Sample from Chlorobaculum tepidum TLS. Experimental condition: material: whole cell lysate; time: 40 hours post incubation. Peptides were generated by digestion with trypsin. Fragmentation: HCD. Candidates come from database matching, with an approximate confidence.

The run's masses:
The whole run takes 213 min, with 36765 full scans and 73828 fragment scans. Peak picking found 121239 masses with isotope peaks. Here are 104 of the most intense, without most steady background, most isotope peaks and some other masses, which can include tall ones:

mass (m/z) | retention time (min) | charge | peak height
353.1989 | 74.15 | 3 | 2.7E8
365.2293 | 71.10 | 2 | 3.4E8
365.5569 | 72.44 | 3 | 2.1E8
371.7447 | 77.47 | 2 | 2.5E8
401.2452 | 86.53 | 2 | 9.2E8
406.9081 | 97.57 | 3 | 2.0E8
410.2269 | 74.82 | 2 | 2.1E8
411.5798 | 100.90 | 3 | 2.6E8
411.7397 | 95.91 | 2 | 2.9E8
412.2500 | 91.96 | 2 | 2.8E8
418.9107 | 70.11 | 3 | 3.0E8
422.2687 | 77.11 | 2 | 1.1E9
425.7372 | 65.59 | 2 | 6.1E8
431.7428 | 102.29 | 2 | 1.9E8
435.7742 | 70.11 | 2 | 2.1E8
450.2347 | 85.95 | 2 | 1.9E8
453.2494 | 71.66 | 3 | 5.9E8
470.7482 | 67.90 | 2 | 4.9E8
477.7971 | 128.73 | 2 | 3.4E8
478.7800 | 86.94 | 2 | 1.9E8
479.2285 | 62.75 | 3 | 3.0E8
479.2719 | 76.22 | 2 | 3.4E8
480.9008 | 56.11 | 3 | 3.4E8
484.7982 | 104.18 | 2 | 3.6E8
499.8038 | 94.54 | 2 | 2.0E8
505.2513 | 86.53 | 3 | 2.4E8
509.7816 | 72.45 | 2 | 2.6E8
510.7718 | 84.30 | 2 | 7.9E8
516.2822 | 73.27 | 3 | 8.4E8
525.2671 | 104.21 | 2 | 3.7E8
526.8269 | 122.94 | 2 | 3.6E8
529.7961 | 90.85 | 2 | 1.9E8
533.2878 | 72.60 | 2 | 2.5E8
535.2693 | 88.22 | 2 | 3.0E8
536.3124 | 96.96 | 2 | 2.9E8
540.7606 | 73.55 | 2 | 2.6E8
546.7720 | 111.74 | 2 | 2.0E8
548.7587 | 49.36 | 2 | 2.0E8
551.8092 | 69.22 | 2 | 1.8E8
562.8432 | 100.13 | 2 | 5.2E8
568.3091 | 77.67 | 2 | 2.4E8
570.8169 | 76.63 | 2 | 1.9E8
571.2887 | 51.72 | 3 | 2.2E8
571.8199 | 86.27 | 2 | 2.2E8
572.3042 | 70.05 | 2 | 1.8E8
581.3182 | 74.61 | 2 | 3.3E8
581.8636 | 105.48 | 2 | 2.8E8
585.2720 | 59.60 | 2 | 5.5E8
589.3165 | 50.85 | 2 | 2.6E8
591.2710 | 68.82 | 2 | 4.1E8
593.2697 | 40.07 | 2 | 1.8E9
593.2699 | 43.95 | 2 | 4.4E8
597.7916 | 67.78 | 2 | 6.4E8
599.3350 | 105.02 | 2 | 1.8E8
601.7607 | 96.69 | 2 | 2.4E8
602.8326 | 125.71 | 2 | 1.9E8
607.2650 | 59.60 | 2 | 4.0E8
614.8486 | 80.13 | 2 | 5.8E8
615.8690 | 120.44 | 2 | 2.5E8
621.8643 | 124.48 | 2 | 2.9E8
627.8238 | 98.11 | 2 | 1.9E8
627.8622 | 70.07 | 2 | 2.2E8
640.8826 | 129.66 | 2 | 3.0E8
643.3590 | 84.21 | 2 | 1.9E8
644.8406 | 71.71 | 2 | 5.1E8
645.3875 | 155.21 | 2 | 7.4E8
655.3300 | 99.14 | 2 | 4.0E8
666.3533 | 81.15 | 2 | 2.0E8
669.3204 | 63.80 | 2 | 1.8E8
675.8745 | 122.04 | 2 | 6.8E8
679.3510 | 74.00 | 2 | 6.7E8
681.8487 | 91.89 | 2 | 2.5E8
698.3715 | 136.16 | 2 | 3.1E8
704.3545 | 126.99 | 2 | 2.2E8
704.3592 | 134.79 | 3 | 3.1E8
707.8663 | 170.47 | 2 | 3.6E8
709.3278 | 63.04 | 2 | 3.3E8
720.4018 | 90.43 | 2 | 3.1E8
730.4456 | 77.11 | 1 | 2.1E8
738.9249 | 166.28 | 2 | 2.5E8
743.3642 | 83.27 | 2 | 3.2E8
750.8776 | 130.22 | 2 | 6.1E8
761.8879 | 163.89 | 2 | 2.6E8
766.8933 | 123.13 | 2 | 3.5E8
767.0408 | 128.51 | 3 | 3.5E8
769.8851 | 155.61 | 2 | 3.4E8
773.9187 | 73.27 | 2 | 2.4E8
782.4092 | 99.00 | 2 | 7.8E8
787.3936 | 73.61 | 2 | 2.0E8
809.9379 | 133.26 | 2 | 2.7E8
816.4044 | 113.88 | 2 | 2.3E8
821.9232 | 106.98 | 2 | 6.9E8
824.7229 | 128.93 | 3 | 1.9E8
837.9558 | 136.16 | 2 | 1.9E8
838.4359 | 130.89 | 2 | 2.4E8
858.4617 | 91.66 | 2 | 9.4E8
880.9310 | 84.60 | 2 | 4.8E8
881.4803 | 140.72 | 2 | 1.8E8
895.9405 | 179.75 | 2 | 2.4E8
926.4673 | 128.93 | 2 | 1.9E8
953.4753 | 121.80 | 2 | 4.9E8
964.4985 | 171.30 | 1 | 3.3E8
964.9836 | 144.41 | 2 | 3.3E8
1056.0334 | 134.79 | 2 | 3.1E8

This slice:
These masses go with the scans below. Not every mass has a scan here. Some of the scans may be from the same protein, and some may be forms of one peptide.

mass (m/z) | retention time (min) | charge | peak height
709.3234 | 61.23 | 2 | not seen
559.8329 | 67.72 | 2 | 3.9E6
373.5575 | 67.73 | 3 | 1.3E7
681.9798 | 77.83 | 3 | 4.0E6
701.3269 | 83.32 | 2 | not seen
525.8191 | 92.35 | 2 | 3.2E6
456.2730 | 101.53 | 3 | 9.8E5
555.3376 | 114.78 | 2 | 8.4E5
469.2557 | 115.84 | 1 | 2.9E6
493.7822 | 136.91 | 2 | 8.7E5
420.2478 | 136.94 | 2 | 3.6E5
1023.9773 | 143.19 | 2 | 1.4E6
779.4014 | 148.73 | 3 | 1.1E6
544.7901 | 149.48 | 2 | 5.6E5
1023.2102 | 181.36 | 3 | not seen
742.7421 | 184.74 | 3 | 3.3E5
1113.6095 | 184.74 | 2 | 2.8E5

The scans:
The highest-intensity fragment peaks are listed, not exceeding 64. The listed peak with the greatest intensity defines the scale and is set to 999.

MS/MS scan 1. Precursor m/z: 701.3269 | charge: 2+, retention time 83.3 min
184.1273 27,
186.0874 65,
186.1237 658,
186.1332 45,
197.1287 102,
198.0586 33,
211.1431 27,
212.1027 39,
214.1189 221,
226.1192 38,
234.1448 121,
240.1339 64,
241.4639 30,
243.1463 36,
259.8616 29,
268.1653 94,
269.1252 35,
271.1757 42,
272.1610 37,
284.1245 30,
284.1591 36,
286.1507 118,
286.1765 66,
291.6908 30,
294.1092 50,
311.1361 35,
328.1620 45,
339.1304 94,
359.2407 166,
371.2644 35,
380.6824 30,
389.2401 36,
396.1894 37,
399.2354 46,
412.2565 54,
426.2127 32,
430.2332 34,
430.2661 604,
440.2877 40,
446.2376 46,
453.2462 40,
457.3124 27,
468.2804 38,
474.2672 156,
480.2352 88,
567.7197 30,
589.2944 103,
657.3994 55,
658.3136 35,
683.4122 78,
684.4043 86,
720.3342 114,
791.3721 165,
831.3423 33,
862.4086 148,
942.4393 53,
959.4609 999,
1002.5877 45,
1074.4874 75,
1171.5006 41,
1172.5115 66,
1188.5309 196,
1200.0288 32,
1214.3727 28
Top candidate: NVNDPAAMDDALR [99%]
What each peak is:
184.1273 27 = ?,
186.0874 65 = ?,
186.1237 658 = a2,
186.1332 45 = ?,
197.1287 102 = ?,
198.0586 33 = ?,
211.1431 27 = ?,
212.1027 39 = ?,
214.1189 221 = b2,
226.1192 38 = ?,
234.1448 121 = ?,
240.1339 64 = int PAA,
241.4639 30 = ?,
243.1463 36 = ?,
259.8616 29 = ?,
268.1653 94 = ?,
269.1252 35 = ?,
271.1757 42 = y2-NH3,
272.1610 37 = ?,
284.1245 30 = int DPA,
284.1591 36 = ?,
286.1507 118 = ?,
286.1765 66 = ?,
291.6908 30 = ?,
294.1092 50 = ?,
311.1361 35 = b3-NH3,
328.1620 45 = b3,
339.1304 94 = ?,
359.2407 166 = y3,
371.2644 35 = ?,
380.6824 30 = ?,
389.2401 36 = ?,
396.1894 37 = y7 2+,
399.2354 46 = ?,
412.2565 54 = ?,
426.2127 32 = ?,
430.2332 34 = ?,
430.2661 604 = ?,
440.2877 40 = ?,
446.2376 46 = ?,
453.2462 40 = ?,
457.3124 27 = ?,
468.2804 38 = ?,
474.2672 156 = y4,
480.2352 88 = y9 2+,
567.7197 30 = ?,
589.2944 103 = y5,
657.3994 55 = ?,
658.3136 35 = ?,
683.4122 78 = ?,
684.4043 86 = ?,
720.3342 114 = y6,
791.3721 165 = y7,
831.3423 33 = ?,
862.4086 148 = y8,
942.4393 53 = y9-NH3,
959.4609 999 = y9,
1002.5877 45 = ?,
1074.4874 75 = y10,
1171.5006 41 = y11-NH3,
1172.5115 66 = ?,
1188.5309 196 = y11,
1200.0288 32 = ?,
1214.3727 28 = ?

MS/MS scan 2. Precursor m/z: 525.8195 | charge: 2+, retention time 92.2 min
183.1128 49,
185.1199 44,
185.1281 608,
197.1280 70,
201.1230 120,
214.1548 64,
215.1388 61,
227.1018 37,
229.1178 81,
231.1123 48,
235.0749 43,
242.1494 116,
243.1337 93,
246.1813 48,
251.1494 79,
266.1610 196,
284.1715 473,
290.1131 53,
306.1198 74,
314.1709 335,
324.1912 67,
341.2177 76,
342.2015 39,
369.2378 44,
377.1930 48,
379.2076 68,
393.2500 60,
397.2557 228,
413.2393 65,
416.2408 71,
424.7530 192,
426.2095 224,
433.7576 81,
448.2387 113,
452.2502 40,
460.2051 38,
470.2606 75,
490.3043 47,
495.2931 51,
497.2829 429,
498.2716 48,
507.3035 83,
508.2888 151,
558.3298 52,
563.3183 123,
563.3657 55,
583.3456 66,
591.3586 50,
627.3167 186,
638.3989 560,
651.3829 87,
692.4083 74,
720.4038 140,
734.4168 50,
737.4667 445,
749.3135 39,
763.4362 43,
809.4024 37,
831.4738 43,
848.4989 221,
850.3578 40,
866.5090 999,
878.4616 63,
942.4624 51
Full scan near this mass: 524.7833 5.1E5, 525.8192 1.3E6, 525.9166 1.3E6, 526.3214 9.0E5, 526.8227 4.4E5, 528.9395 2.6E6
Top candidate: AIEVLQLHK [99%]
What each peak is:
183.1128 49 = ?,
185.1199 44 = ?,
185.1281 608 = b2,
197.1280 70 = ?,
201.1230 120 = int EV-CO,
214.1548 64 = int LQ-CO,
215.1388 61 = int IE-CO,
227.1018 37 = ?,
229.1178 81 = int EV,
231.1123 48 = ?,
235.0749 43 = ?,
242.1494 116 = int LQ,
243.1337 93 = int IE,
246.1813 48 = ?,
251.1494 79 = int LH,
266.1610 196 = y2-H2O,
284.1715 473 = y2,
290.1131 53 = ?,
306.1198 74 = ?,
314.1709 335 = b3,
324.1912 67 = int IEV-H2O,
341.2177 76 = int VLQ,
342.2015 39 = int IEV,
369.2378 44 = y6 2+,
377.1930 48 = ?,
379.2076 68 = int QLH,
393.2500 60 = ?,
397.2557 228 = y3,
413.2393 65 = b4,
416.2408 71 = ?,
424.7530 192 = y7-H2O 2+,
426.2095 224 = ?,
433.7576 81 = y7 2+,
448.2387 113 = ?,
452.2502 40 = ?,
460.2051 38 = ?,
470.2606 75 = int EVLQ,
490.3043 47 = y8 2+,
495.2931 51 = ?,
497.2829 429 = ?,
498.2716 48 = ?,
507.3035 83 = y4-H2O,
508.2888 151 = y4-NH3,
558.3298 52 = ?,
563.3183 123 = ?,
563.3657 55 = ?,
583.3456 66 = ?,
591.3586 50 = ?,
627.3167 186 = ?,
638.3989 560 = y5,
651.3829 87 = ?,
692.4083 74 = ?,
720.4038 140 = ?,
734.4168 50 = ?,
737.4667 445 = y6,
749.3135 39 = ?,
763.4362 43 = ?,
809.4024 37 = ?,
831.4738 43 = ?,
848.4989 221 = y7-H2O,
850.3578 40 = ?,
866.5090 999 = y7,
878.4616 63 = ?,
942.4624 51 = ?

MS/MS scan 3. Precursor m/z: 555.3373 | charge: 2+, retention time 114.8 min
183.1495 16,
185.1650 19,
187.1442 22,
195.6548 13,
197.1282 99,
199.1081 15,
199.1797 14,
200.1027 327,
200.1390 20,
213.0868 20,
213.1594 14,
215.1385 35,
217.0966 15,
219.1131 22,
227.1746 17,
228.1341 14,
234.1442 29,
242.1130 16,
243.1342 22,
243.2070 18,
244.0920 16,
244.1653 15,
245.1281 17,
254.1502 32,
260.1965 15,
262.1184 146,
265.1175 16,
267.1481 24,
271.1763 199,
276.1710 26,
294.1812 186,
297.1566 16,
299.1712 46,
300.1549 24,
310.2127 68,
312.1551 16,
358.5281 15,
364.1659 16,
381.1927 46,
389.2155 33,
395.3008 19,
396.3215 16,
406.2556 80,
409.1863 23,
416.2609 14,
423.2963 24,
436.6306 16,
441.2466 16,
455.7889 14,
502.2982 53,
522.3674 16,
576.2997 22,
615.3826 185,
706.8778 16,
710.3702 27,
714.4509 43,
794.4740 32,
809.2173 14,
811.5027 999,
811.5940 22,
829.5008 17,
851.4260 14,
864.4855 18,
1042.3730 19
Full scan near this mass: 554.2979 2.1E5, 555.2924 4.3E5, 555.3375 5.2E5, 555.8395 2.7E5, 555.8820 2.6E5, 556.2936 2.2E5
Top candidate: AGAVPVLIVDR [99%]
What each peak is:
183.1495 16 = ?,
185.1650 19 = int VL-CO,
187.1442 22 = ?,
195.6548 13 = ?,
197.1282 99 = int VP,
199.1081 15 = ?,
199.1797 14 = int LI-CO,
200.1027 327 = b3,
200.1390 20 = ?,
213.0868 20 = ?,
213.1594 14 = int VL,
215.1385 35 = ?,
217.0966 15 = ?,
219.1131 22 = ?,
227.1746 17 = int LI,
228.1341 14 = int GAV,
234.1442 29 = ?,
242.1130 16 = ?,
243.1342 22 = ?,
243.2070 18 = ?,
244.0920 16 = ?,
244.1653 15 = ?,
245.1281 17 = ?,
254.1502 32 = ?,
260.1965 15 = ?,
262.1184 146 = ?,
265.1175 16 = ?,
267.1481 24 = ?,
271.1763 199 = a4,
276.1710 26 = ?,
294.1812 186 = ?,
297.1566 16 = ?,
299.1712 46 = b4,
300.1549 24 = ?,
310.2127 68 = int PVL,
312.1551 16 = ?,
358.5281 15 = ?,
364.1659 16 = ?,
381.1927 46 = ?,
389.2155 33 = y3,
395.3008 19 = ?,
396.3215 16 = ?,
406.2556 80 = y7 2+,
409.1863 23 = ?,
416.2609 14 = ?,
423.2963 24 = int PVLI,
436.6306 16 = ?,
441.2466 16 = ?,
455.7889 14 = y8 2+,
502.2982 53 = y4,
522.3674 16 = int PVLIV,
576.2997 22 = ?,
615.3826 185 = y5,
706.8778 16 = ?,
710.3702 27 = ?,
714.4509 43 = y6,
794.4740 32 = y7-NH3,
809.2173 14 = ?,
811.5027 999 = y7,
811.5940 22 = ?,
829.5008 17 = ?,
851.4260 14 = ?,
864.4855 18 = ?,
1042.3730 19 = ?

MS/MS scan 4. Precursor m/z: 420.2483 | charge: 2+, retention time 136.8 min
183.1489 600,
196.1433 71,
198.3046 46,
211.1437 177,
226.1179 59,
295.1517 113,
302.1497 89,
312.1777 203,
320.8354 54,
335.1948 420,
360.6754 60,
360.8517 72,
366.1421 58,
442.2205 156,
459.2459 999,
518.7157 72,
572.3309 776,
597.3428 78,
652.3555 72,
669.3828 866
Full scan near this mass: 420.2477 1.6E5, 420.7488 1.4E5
Top candidate: GLPLFHR [99%]
What each peak is:
183.1489 600 = int LP-CO,
196.1433 71 = ?,
198.3046 46 = ?,
211.1437 177 = int LP,
226.1179 59 = ?,
295.1517 113 = y2-NH3,
302.1497 89 = ?,
312.1777 203 = y2,
320.8354 54 = ?,
335.1948 420 = y5 2+,
360.6754 60 = ?,
360.8517 72 = ?,
366.1421 58 = ?,
442.2205 156 = y3-NH3,
459.2459 999 = y3,
518.7157 72 = ?,
572.3309 776 = y4,
597.3428 78 = ?,
652.3555 72 = y5-NH3,
669.3828 866 = y5

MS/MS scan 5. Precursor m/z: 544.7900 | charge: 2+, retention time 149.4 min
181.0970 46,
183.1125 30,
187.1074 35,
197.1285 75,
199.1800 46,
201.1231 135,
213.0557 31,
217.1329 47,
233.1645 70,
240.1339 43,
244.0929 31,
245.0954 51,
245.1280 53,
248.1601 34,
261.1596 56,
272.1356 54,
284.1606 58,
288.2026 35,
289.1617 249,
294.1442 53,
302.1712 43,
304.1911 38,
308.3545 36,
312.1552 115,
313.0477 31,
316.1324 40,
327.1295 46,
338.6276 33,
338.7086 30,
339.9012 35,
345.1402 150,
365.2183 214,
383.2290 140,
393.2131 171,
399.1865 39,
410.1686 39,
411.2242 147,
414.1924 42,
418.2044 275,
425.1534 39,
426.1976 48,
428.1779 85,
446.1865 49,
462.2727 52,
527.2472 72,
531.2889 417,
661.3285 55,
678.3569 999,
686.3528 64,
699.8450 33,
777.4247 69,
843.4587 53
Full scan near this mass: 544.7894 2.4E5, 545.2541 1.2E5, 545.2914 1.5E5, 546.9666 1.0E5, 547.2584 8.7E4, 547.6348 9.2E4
Top candidate: (-17.03)-QLSVFLENR [99%]
What each peak is:
181.0970 46 = ?,
183.1125 30 = int LS-H2O,
187.1074 35 = int SV,
197.1285 75 = a2,
199.1800 46 = ?,
201.1231 135 = int LS,
213.0557 31 = ?,
217.1329 47 = ?,
233.1645 70 = int FL-CO,
240.1339 43 = ?,
244.0929 31 = int EN,
245.0954 51 = ?,
245.1280 53 = ?,
248.1601 34 = ?,
261.1596 56 = int FL,
272.1356 54 = y2-NH3,
284.1606 58 = a3,
288.2026 35 = ?,
289.1617 249 = y2,
294.1442 53 = b3-H2O,
302.1712 43 = ?,
304.1911 38 = ?,
308.3545 36 = ?,
312.1552 115 = b3,
313.0477 31 = ?,
316.1324 40 = ?,
327.1295 46 = ?,
338.6276 33 = ?,
338.7086 30 = ?,
339.9012 35 = ?,
345.1402 150 = ?,
365.2183 214 = ?,
383.2290 140 = a4,
393.2131 171 = b4-H2O,
399.1865 39 = ?,
410.1686 39 = ?,
411.2242 147 = b4,
414.1924 42 = ?,
418.2044 275 = y3,
425.1534 39 = ?,
426.1976 48 = ?,
428.1779 85 = ?,
446.1865 49 = ?,
462.2727 52 = ?,
527.2472 72 = ?,
531.2889 417 = y4,
661.3285 55 = y5-NH3,
678.3569 999 = y5,
686.3528 64 = ?,
699.8450 33 = ?,
777.4247 69 = y6,
843.4587 53 = ?

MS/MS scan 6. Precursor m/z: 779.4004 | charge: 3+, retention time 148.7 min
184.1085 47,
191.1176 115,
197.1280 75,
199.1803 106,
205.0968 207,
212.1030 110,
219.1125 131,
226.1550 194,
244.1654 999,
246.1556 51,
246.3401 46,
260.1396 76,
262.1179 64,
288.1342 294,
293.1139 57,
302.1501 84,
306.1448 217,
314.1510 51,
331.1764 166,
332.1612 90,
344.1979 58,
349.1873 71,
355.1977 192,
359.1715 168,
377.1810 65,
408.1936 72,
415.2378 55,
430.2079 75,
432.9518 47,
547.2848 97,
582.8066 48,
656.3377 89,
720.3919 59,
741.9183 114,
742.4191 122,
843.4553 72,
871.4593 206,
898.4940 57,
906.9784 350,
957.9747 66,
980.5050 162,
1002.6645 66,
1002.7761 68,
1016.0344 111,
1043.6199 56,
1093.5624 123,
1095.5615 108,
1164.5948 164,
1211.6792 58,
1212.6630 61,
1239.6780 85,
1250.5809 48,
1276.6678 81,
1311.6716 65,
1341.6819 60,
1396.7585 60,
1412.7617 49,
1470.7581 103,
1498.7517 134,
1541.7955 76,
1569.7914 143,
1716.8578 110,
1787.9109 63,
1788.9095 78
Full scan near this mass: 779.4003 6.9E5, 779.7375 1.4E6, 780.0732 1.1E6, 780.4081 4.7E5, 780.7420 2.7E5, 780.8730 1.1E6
Top candidate: FGTAFAGSDGRPEPLLAIYEPK [90%]
What each peak is:
184.1085 47 = ?,
191.1176 115 = int AF-CO,
197.1280 75 = ?,
199.1803 106 = ?,
205.0968 207 = b2,
212.1030 110 = ?,
219.1125 131 = int AF,
226.1550 194 = y2-H2O,
244.1654 999 = y2,
246.1556 51 = ?,
246.3401 46 = ?,
260.1396 76 = ?,
262.1179 64 = ?,
288.1342 294 = b3-H2O,
293.1139 57 = int YE,
302.1501 84 = ?,
306.1448 217 = b3,
314.1510 51 = ?,
331.1764 166 = ?,
332.1612 90 = ?,
344.1979 58 = ?,
349.1873 71 = a4,
355.1977 192 = y3-H2O,
359.1715 168 = b4-H2O,
377.1810 65 = b4,
408.1936 72 = ?,
415.2378 55 = ?,
430.2079 75 = ?,
432.9518 47 = ?,
547.2848 97 = ?,
582.8066 48 = ?,
656.3377 89 = ?,
720.3919 59 = y6,
741.9183 114 = y13 2+,
742.4191 122 = y13 2+ isotope,
843.4553 72 = ?,
871.4593 206 = y16 2+,
898.4940 57 = ?,
906.9784 350 = y17 2+,
957.9747 66 = ?,
980.5050 162 = y18 2+,
1002.6645 66 = ?,
1002.7761 68 = ?,
1016.0344 111 = y19 2+,
1043.6199 56 = y9,
1093.5624 123 = ?,
1095.5615 108 = ?,
1164.5948 164 = ?,
1211.6792 58 = ?,
1212.6630 61 = ?,
1239.6780 85 = ?,
1250.5809 48 = ?,
1276.6678 81 = ?,
1311.6716 65 = ?,
1341.6819 60 = ?,
1396.7585 60 = ?,
1412.7617 49 = ?,
1470.7581 103 = ?,
1498.7517 134 = ?,
1541.7955 76 = ?,
1569.7914 143 = ?,
1716.8578 110 = ?,
1787.9109 63 = ?,
1788.9095 78 = ?

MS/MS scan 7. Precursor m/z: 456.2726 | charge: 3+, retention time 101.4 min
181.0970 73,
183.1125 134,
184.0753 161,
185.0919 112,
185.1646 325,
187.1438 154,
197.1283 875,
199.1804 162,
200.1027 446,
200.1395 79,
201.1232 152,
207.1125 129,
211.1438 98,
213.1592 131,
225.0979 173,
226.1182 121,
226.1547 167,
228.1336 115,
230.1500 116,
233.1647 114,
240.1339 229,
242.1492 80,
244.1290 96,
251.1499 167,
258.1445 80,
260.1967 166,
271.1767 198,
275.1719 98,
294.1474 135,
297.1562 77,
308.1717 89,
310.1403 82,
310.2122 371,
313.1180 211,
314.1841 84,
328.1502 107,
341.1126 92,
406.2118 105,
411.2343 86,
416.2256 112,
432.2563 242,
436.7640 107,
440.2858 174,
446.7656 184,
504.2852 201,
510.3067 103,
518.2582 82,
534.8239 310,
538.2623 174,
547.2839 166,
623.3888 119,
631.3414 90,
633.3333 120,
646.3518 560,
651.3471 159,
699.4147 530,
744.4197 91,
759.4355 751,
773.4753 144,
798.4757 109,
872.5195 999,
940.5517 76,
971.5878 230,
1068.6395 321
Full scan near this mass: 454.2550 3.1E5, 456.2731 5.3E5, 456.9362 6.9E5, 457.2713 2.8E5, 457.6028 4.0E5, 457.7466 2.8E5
Against scan 3, the neutral mass is about 257.14 Da heavier. Recurring here: that scan's b3. Shifted by that mass: that scan's y3 to 646.35 (y5 here), y4 to 759.44 (y6 here), y5 to 872.52 (y7 here), y6 to 971.59 (y8 here), y7 to 1068.64 (y9 here).
Top candidate: AGAVPVLIVDREK [99%]
What each peak is:
181.0970 73 = ?,
183.1125 134 = ?,
184.0753 161 = ?,
185.0919 112 = ?,
185.1646 325 = ?,
187.1438 154 = ?,
197.1283 875 = ?,
199.1804 162 = ?,
200.1027 446 = b3,
200.1395 79 = ?,
201.1232 152 = ?,
207.1125 129 = ?,
211.1438 98 = ?,
213.1592 131 = ?,
225.0979 173 = ?,
226.1182 121 = ?,
226.1547 167 = ?,
228.1336 115 = int GAV,
230.1500 116 = ?,
233.1647 114 = ?,
240.1339 229 = ?,
242.1492 80 = ?,
244.1290 96 = ?,
251.1499 167 = ?,
258.1445 80 = y2-H2O,
260.1967 166 = ?,
271.1767 198 = ?,
275.1719 98 = ?,
294.1474 135 = ?,
297.1562 77 = ?,
308.1717 89 = ?,
310.1403 82 = ?,
310.2122 371 = int PVL,
313.1180 211 = ?,
314.1841 84 = ?,
328.1502 107 = ?,
341.1126 92 = ?,
406.2118 105 = ?,
411.2343 86 = ?,
416.2256 112 = ?,
432.2563 242 = y3,
436.7640 107 = y7 2+,
440.2858 174 = ?,
446.7656 184 = ?,
504.2852 201 = ?,
510.3067 103 = ?,
518.2582 82 = ?,
534.8239 310 = y9 2+,
538.2623 174 = ?,
547.2839 166 = y4,
623.3888 119 = ?,
631.3414 90 = ?,
633.3333 120 = ?,
646.3518 560 = y5,
651.3471 159 = ?,
699.4147 530 = ?,
744.4197 91 = ?,
759.4355 751 = y6,
773.4753 144 = ?,
798.4757 109 = ?,
872.5195 999 = y7,
940.5517 76 = ?,
971.5878 230 = y8,
1068.6395 321 = y9

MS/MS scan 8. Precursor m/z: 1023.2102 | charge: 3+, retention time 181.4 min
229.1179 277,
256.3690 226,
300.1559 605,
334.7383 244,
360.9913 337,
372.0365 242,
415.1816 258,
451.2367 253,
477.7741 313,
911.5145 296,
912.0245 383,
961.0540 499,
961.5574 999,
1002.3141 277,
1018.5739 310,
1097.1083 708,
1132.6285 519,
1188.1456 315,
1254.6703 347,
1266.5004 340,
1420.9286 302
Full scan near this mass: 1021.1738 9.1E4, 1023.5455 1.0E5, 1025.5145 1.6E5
Top candidate: IDAFIDEAGVDVPGIN(+0.98)LLRPIPGTGVFDR [60%]
What each peak is:
229.1179 277 = b2,
256.3690 226 = ?,
300.1559 605 = b3,
334.7383 244 = ?,
360.9913 337 = ?,
372.0365 242 = ?,
415.1816 258 = ?,
451.2367 253 = ?,
477.7741 313 = ?,
911.5145 296 = ?,
912.0245 383 = y17 2+,
961.0540 499 = ?,
961.5574 999 = y18 2+,
1002.3141 277 = ?,
1018.5739 310 = ?,
1097.1083 708 = y21 2+,
1132.6285 519 = y22 2+,
1188.1456 315 = y23-H2O 2+,
1254.6703 347 = y24 2+,
1266.5004 340 = ?,
1420.9286 302 = ?

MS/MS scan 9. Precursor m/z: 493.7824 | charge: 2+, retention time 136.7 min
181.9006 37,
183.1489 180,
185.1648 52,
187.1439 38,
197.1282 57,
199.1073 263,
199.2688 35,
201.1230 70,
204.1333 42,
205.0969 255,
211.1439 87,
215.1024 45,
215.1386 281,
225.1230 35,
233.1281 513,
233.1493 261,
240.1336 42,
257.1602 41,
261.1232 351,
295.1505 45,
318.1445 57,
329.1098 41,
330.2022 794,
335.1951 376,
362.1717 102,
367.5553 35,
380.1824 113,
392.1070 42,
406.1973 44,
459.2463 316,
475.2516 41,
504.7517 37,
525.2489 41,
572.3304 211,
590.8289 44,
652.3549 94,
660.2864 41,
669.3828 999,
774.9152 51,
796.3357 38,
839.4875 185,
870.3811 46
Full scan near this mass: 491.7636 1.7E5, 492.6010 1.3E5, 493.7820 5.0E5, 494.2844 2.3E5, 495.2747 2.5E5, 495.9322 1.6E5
Compared with scan 4, this peptide measures about 147.07 Da heavier. The two peak together, so the shorter may have broken off the longer in the ion source. Shared peaks include that scan's y3, y4, y5 and y5 2+.
Top candidate: FGLPLFHR [99%]
What each peak is:
181.9006 37 = ?,
183.1489 180 = ?,
185.1648 52 = ?,
187.1439 38 = ?,
197.1282 57 = ?,
199.1073 263 = ?,
199.2688 35 = ?,
201.1230 70 = ?,
204.1333 42 = ?,
205.0969 255 = b2,
211.1439 87 = ?,
215.1024 45 = ?,
215.1386 281 = ?,
225.1230 35 = ?,
233.1281 513 = ?,
233.1493 261 = ?,
240.1336 42 = ?,
257.1602 41 = ?,
261.1232 351 = ?,
295.1505 45 = y2-NH3,
318.1445 57 = ?,
329.1098 41 = ?,
330.2022 794 = ?,
335.1951 376 = y5 2+,
362.1717 102 = ?,
367.5553 35 = ?,
380.1824 113 = ?,
392.1070 42 = ?,
406.1973 44 = ?,
459.2463 316 = y3,
475.2516 41 = ?,
504.7517 37 = ?,
525.2489 41 = ?,
572.3304 211 = y4,
590.8289 44 = ?,
652.3549 94 = y5-NH3,
660.2864 41 = ?,
669.3828 999 = y5,
774.9152 51 = ?,
796.3357 38 = ?,
839.4875 185 = y7,
870.3811 46 = ?

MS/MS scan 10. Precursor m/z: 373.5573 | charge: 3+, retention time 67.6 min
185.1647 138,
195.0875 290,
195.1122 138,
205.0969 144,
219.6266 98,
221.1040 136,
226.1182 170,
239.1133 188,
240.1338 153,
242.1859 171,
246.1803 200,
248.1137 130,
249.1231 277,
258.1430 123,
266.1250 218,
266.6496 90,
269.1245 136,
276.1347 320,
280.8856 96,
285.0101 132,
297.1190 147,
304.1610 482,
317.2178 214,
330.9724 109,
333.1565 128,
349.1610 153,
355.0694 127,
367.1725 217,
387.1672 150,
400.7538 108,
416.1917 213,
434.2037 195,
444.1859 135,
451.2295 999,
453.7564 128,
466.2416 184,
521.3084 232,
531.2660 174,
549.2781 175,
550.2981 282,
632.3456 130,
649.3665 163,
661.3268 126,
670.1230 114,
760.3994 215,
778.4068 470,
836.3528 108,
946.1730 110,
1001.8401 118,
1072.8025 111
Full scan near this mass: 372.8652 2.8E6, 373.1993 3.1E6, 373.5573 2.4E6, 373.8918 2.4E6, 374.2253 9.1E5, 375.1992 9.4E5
Top candidate: VLKEQGFAVK [99%]
What each peak is:
185.1647 138 = a2,
195.0875 290 = ?,
195.1122 138 = ?,
205.0969 144 = ?,
219.6266 98 = ?,
221.1040 136 = ?,
226.1182 170 = ?,
239.1133 188 = ?,
240.1338 153 = ?,
242.1859 171 = ?,
246.1803 200 = y2,
248.1137 130 = ?,
249.1231 277 = ?,
258.1430 123 = ?,
266.1250 218 = ?,
266.6496 90 = ?,
269.1245 136 = ?,
276.1347 320 = ?,
280.8856 96 = ?,
285.0101 132 = ?,
297.1190 147 = ?,
304.1610 482 = ?,
317.2178 214 = y3,
330.9724 109 = ?,
333.1565 128 = ?,
349.1610 153 = ?,
355.0694 127 = ?,
367.1725 217 = ?,
387.1672 150 = ?,
400.7538 108 = ?,
416.1917 213 = ?,
434.2037 195 = ?,
444.1859 135 = ?,
451.2295 999 = ?,
453.7564 128 = y8 2+,
466.2416 184 = ?,
521.3084 232 = y5,
531.2660 174 = ?,
549.2781 175 = ?,
550.2981 282 = ?,
632.3456 130 = y6-NH3,
649.3665 163 = y6,
661.3268 126 = ?,
670.1230 114 = ?,
760.3994 215 = y7-H2O,
778.4068 470 = y7,
836.3528 108 = ?,
946.1730 110 = ?,
1001.8401 118 = ?,
1072.8025 111 = ?
Likely co-fragmented peptide: AGHTVTVFER, 3+, precursor 372.86. Ions: b3 266.13, y2 304.16, b4 367.17, y3 451.23, b5 466.24, y4 550.30

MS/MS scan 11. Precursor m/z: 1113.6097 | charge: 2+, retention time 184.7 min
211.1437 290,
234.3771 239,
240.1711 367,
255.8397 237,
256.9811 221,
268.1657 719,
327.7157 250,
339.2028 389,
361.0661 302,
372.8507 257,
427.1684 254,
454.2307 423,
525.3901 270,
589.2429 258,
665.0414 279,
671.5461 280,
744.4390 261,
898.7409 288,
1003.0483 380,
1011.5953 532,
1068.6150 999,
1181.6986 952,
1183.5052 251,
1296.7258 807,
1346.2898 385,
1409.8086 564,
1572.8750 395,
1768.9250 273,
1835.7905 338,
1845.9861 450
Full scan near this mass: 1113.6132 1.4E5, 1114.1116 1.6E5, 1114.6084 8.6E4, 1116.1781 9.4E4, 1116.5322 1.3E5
Top candidate: LPGIADSYLDLGPLGGLLSAQR [90%]
What each peak is:
211.1437 290 = b2,
234.3771 239 = ?,
240.1711 367 = a3,
255.8397 237 = ?,
256.9811 221 = ?,
268.1657 719 = b3,
327.7157 250 = ?,
339.2028 389 = int PGIA,
361.0661 302 = ?,
372.8507 257 = ?,
427.1684 254 = ?,
454.2307 423 = int PGIAD,
525.3901 270 = ?,
589.2429 258 = ?,
665.0414 279 = ?,
671.5461 280 = ?,
744.4390 261 = y7,
898.7409 288 = ?,
1003.0483 380 = ?,
1011.5953 532 = y10,
1068.6150 999 = y11,
1181.6986 952 = y12,
1183.5052 251 = ?,
1296.7258 807 = y13,
1346.2898 385 = ?,
1409.8086 564 = y14,
1572.8750 395 = y15,
1768.9250 273 = ?,
1835.7905 338 = ?,
1845.9861 450 = y18

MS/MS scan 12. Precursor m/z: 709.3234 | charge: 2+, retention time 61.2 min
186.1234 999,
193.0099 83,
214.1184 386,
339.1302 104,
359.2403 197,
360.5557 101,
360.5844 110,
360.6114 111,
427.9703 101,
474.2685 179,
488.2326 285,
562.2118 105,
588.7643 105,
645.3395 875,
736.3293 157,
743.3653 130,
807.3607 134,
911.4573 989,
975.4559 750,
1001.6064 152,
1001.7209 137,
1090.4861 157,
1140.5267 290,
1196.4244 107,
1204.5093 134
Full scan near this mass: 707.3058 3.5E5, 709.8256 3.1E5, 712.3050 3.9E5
Relative to scan 1, the neutral mass is about 15.99 Da heavier. Recurring here: that scan's b2, y3 and y4. Moved by the same mass, divided by the ion's charge: that scan's y6 to 736.33, y7 to 807.36, y9 to 975.46, y9 2+ to 488.23, y10 to 1090.49.
Top candidate: NVNDPAAM(+15.99)DDALR [99%]
What each peak is:
186.1234 999 = a2,
193.0099 83 = ?,
214.1184 386 = b2,
339.1302 104 = ?,
359.2403 197 = y3,
360.5557 101 = ?,
360.5844 110 = ?,
360.6114 111 = ?,
427.9703 101 = ?,
474.2685 179 = y4,
488.2326 285 = y9 2+,
562.2118 105 = ?,
588.7643 105 = ?,
645.3395 875 = ?,
736.3293 157 = y6,
743.3653 130 = y7-CH4SO,
807.3607 134 = y7,
911.4573 989 = y9-CH4SO,
975.4559 750 = y9,
1001.6064 152 = ?,
1001.7209 137 = ?,
1090.4861 157 = y10,
1140.5267 290 = y11-CH4SO,
1196.4244 107 = ?,
1204.5093 134 = ?

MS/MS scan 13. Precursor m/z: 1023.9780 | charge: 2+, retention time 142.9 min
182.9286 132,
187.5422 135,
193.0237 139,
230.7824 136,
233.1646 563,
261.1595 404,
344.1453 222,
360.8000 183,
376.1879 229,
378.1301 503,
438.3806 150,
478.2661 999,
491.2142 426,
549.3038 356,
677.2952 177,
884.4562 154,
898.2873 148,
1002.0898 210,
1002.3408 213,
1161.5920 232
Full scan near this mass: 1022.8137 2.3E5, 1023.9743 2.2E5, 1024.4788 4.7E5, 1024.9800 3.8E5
Top candidate: no confident match

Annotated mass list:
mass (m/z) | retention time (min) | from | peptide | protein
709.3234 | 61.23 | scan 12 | NVNDPAAM(+15.99)DDALR | mobBA
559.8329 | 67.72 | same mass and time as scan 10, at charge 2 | VLKEQGFAVK | ACT domain-containing protein (Q8KG57)
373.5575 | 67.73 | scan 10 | VLKEQGFAVK | ACT domain-containing protein (Q8KG57)
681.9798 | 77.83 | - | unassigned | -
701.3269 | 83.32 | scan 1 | NVNDPAAMDDALR | mobBA
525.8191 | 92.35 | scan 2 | AIEVLQLHK | ACT domain-containing protein (Q8KG57)
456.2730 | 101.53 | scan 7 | AGAVPVLIVDREK | mobBA
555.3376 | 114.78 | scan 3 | AGAVPVLIVDR | mobBA
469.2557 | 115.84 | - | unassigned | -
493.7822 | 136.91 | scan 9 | FGLPLFHR | mobBA
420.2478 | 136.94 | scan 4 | GLPLFHR | mobBA
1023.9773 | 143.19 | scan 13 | unassigned | -
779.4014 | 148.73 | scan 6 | FGTAFAGSDGRPEPLLAIYEPK | mobBA
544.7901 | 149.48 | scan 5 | (-17.03)-QLSVFLENR | ACT domain-containing protein (Q8KG57)
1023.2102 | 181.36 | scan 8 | IDAFIDEAGVDVPGIN(+0.98)LLRPIPGTGVFDR (uncertain) | Bche/P-methylase family protein (Q8KCC1), if the peptide is right
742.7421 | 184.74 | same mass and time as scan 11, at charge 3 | LPGIADSYLDLGPLGGLLSAQR | mobBA
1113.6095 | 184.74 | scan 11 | LPGIADSYLDLGPLGGLLSAQR | mobBA

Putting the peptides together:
- Scans 1, 3, 4, 6, 7, 9, 11 and 12: 7 peptides of Probable molybdenum cofactor guanylyltransferase (mobBA, Q8KCT0). These scans cover residues 67-79, 151-158, 240-261, 295-316 and 354-366 of its 373 residues.
- Scans 2, 5 and 10: 3 peptides of ACT domain-containing protein (CT0111, Q8KG57). These scans cover residues 5-13, 58-67 and 122-130 of its 142 residues.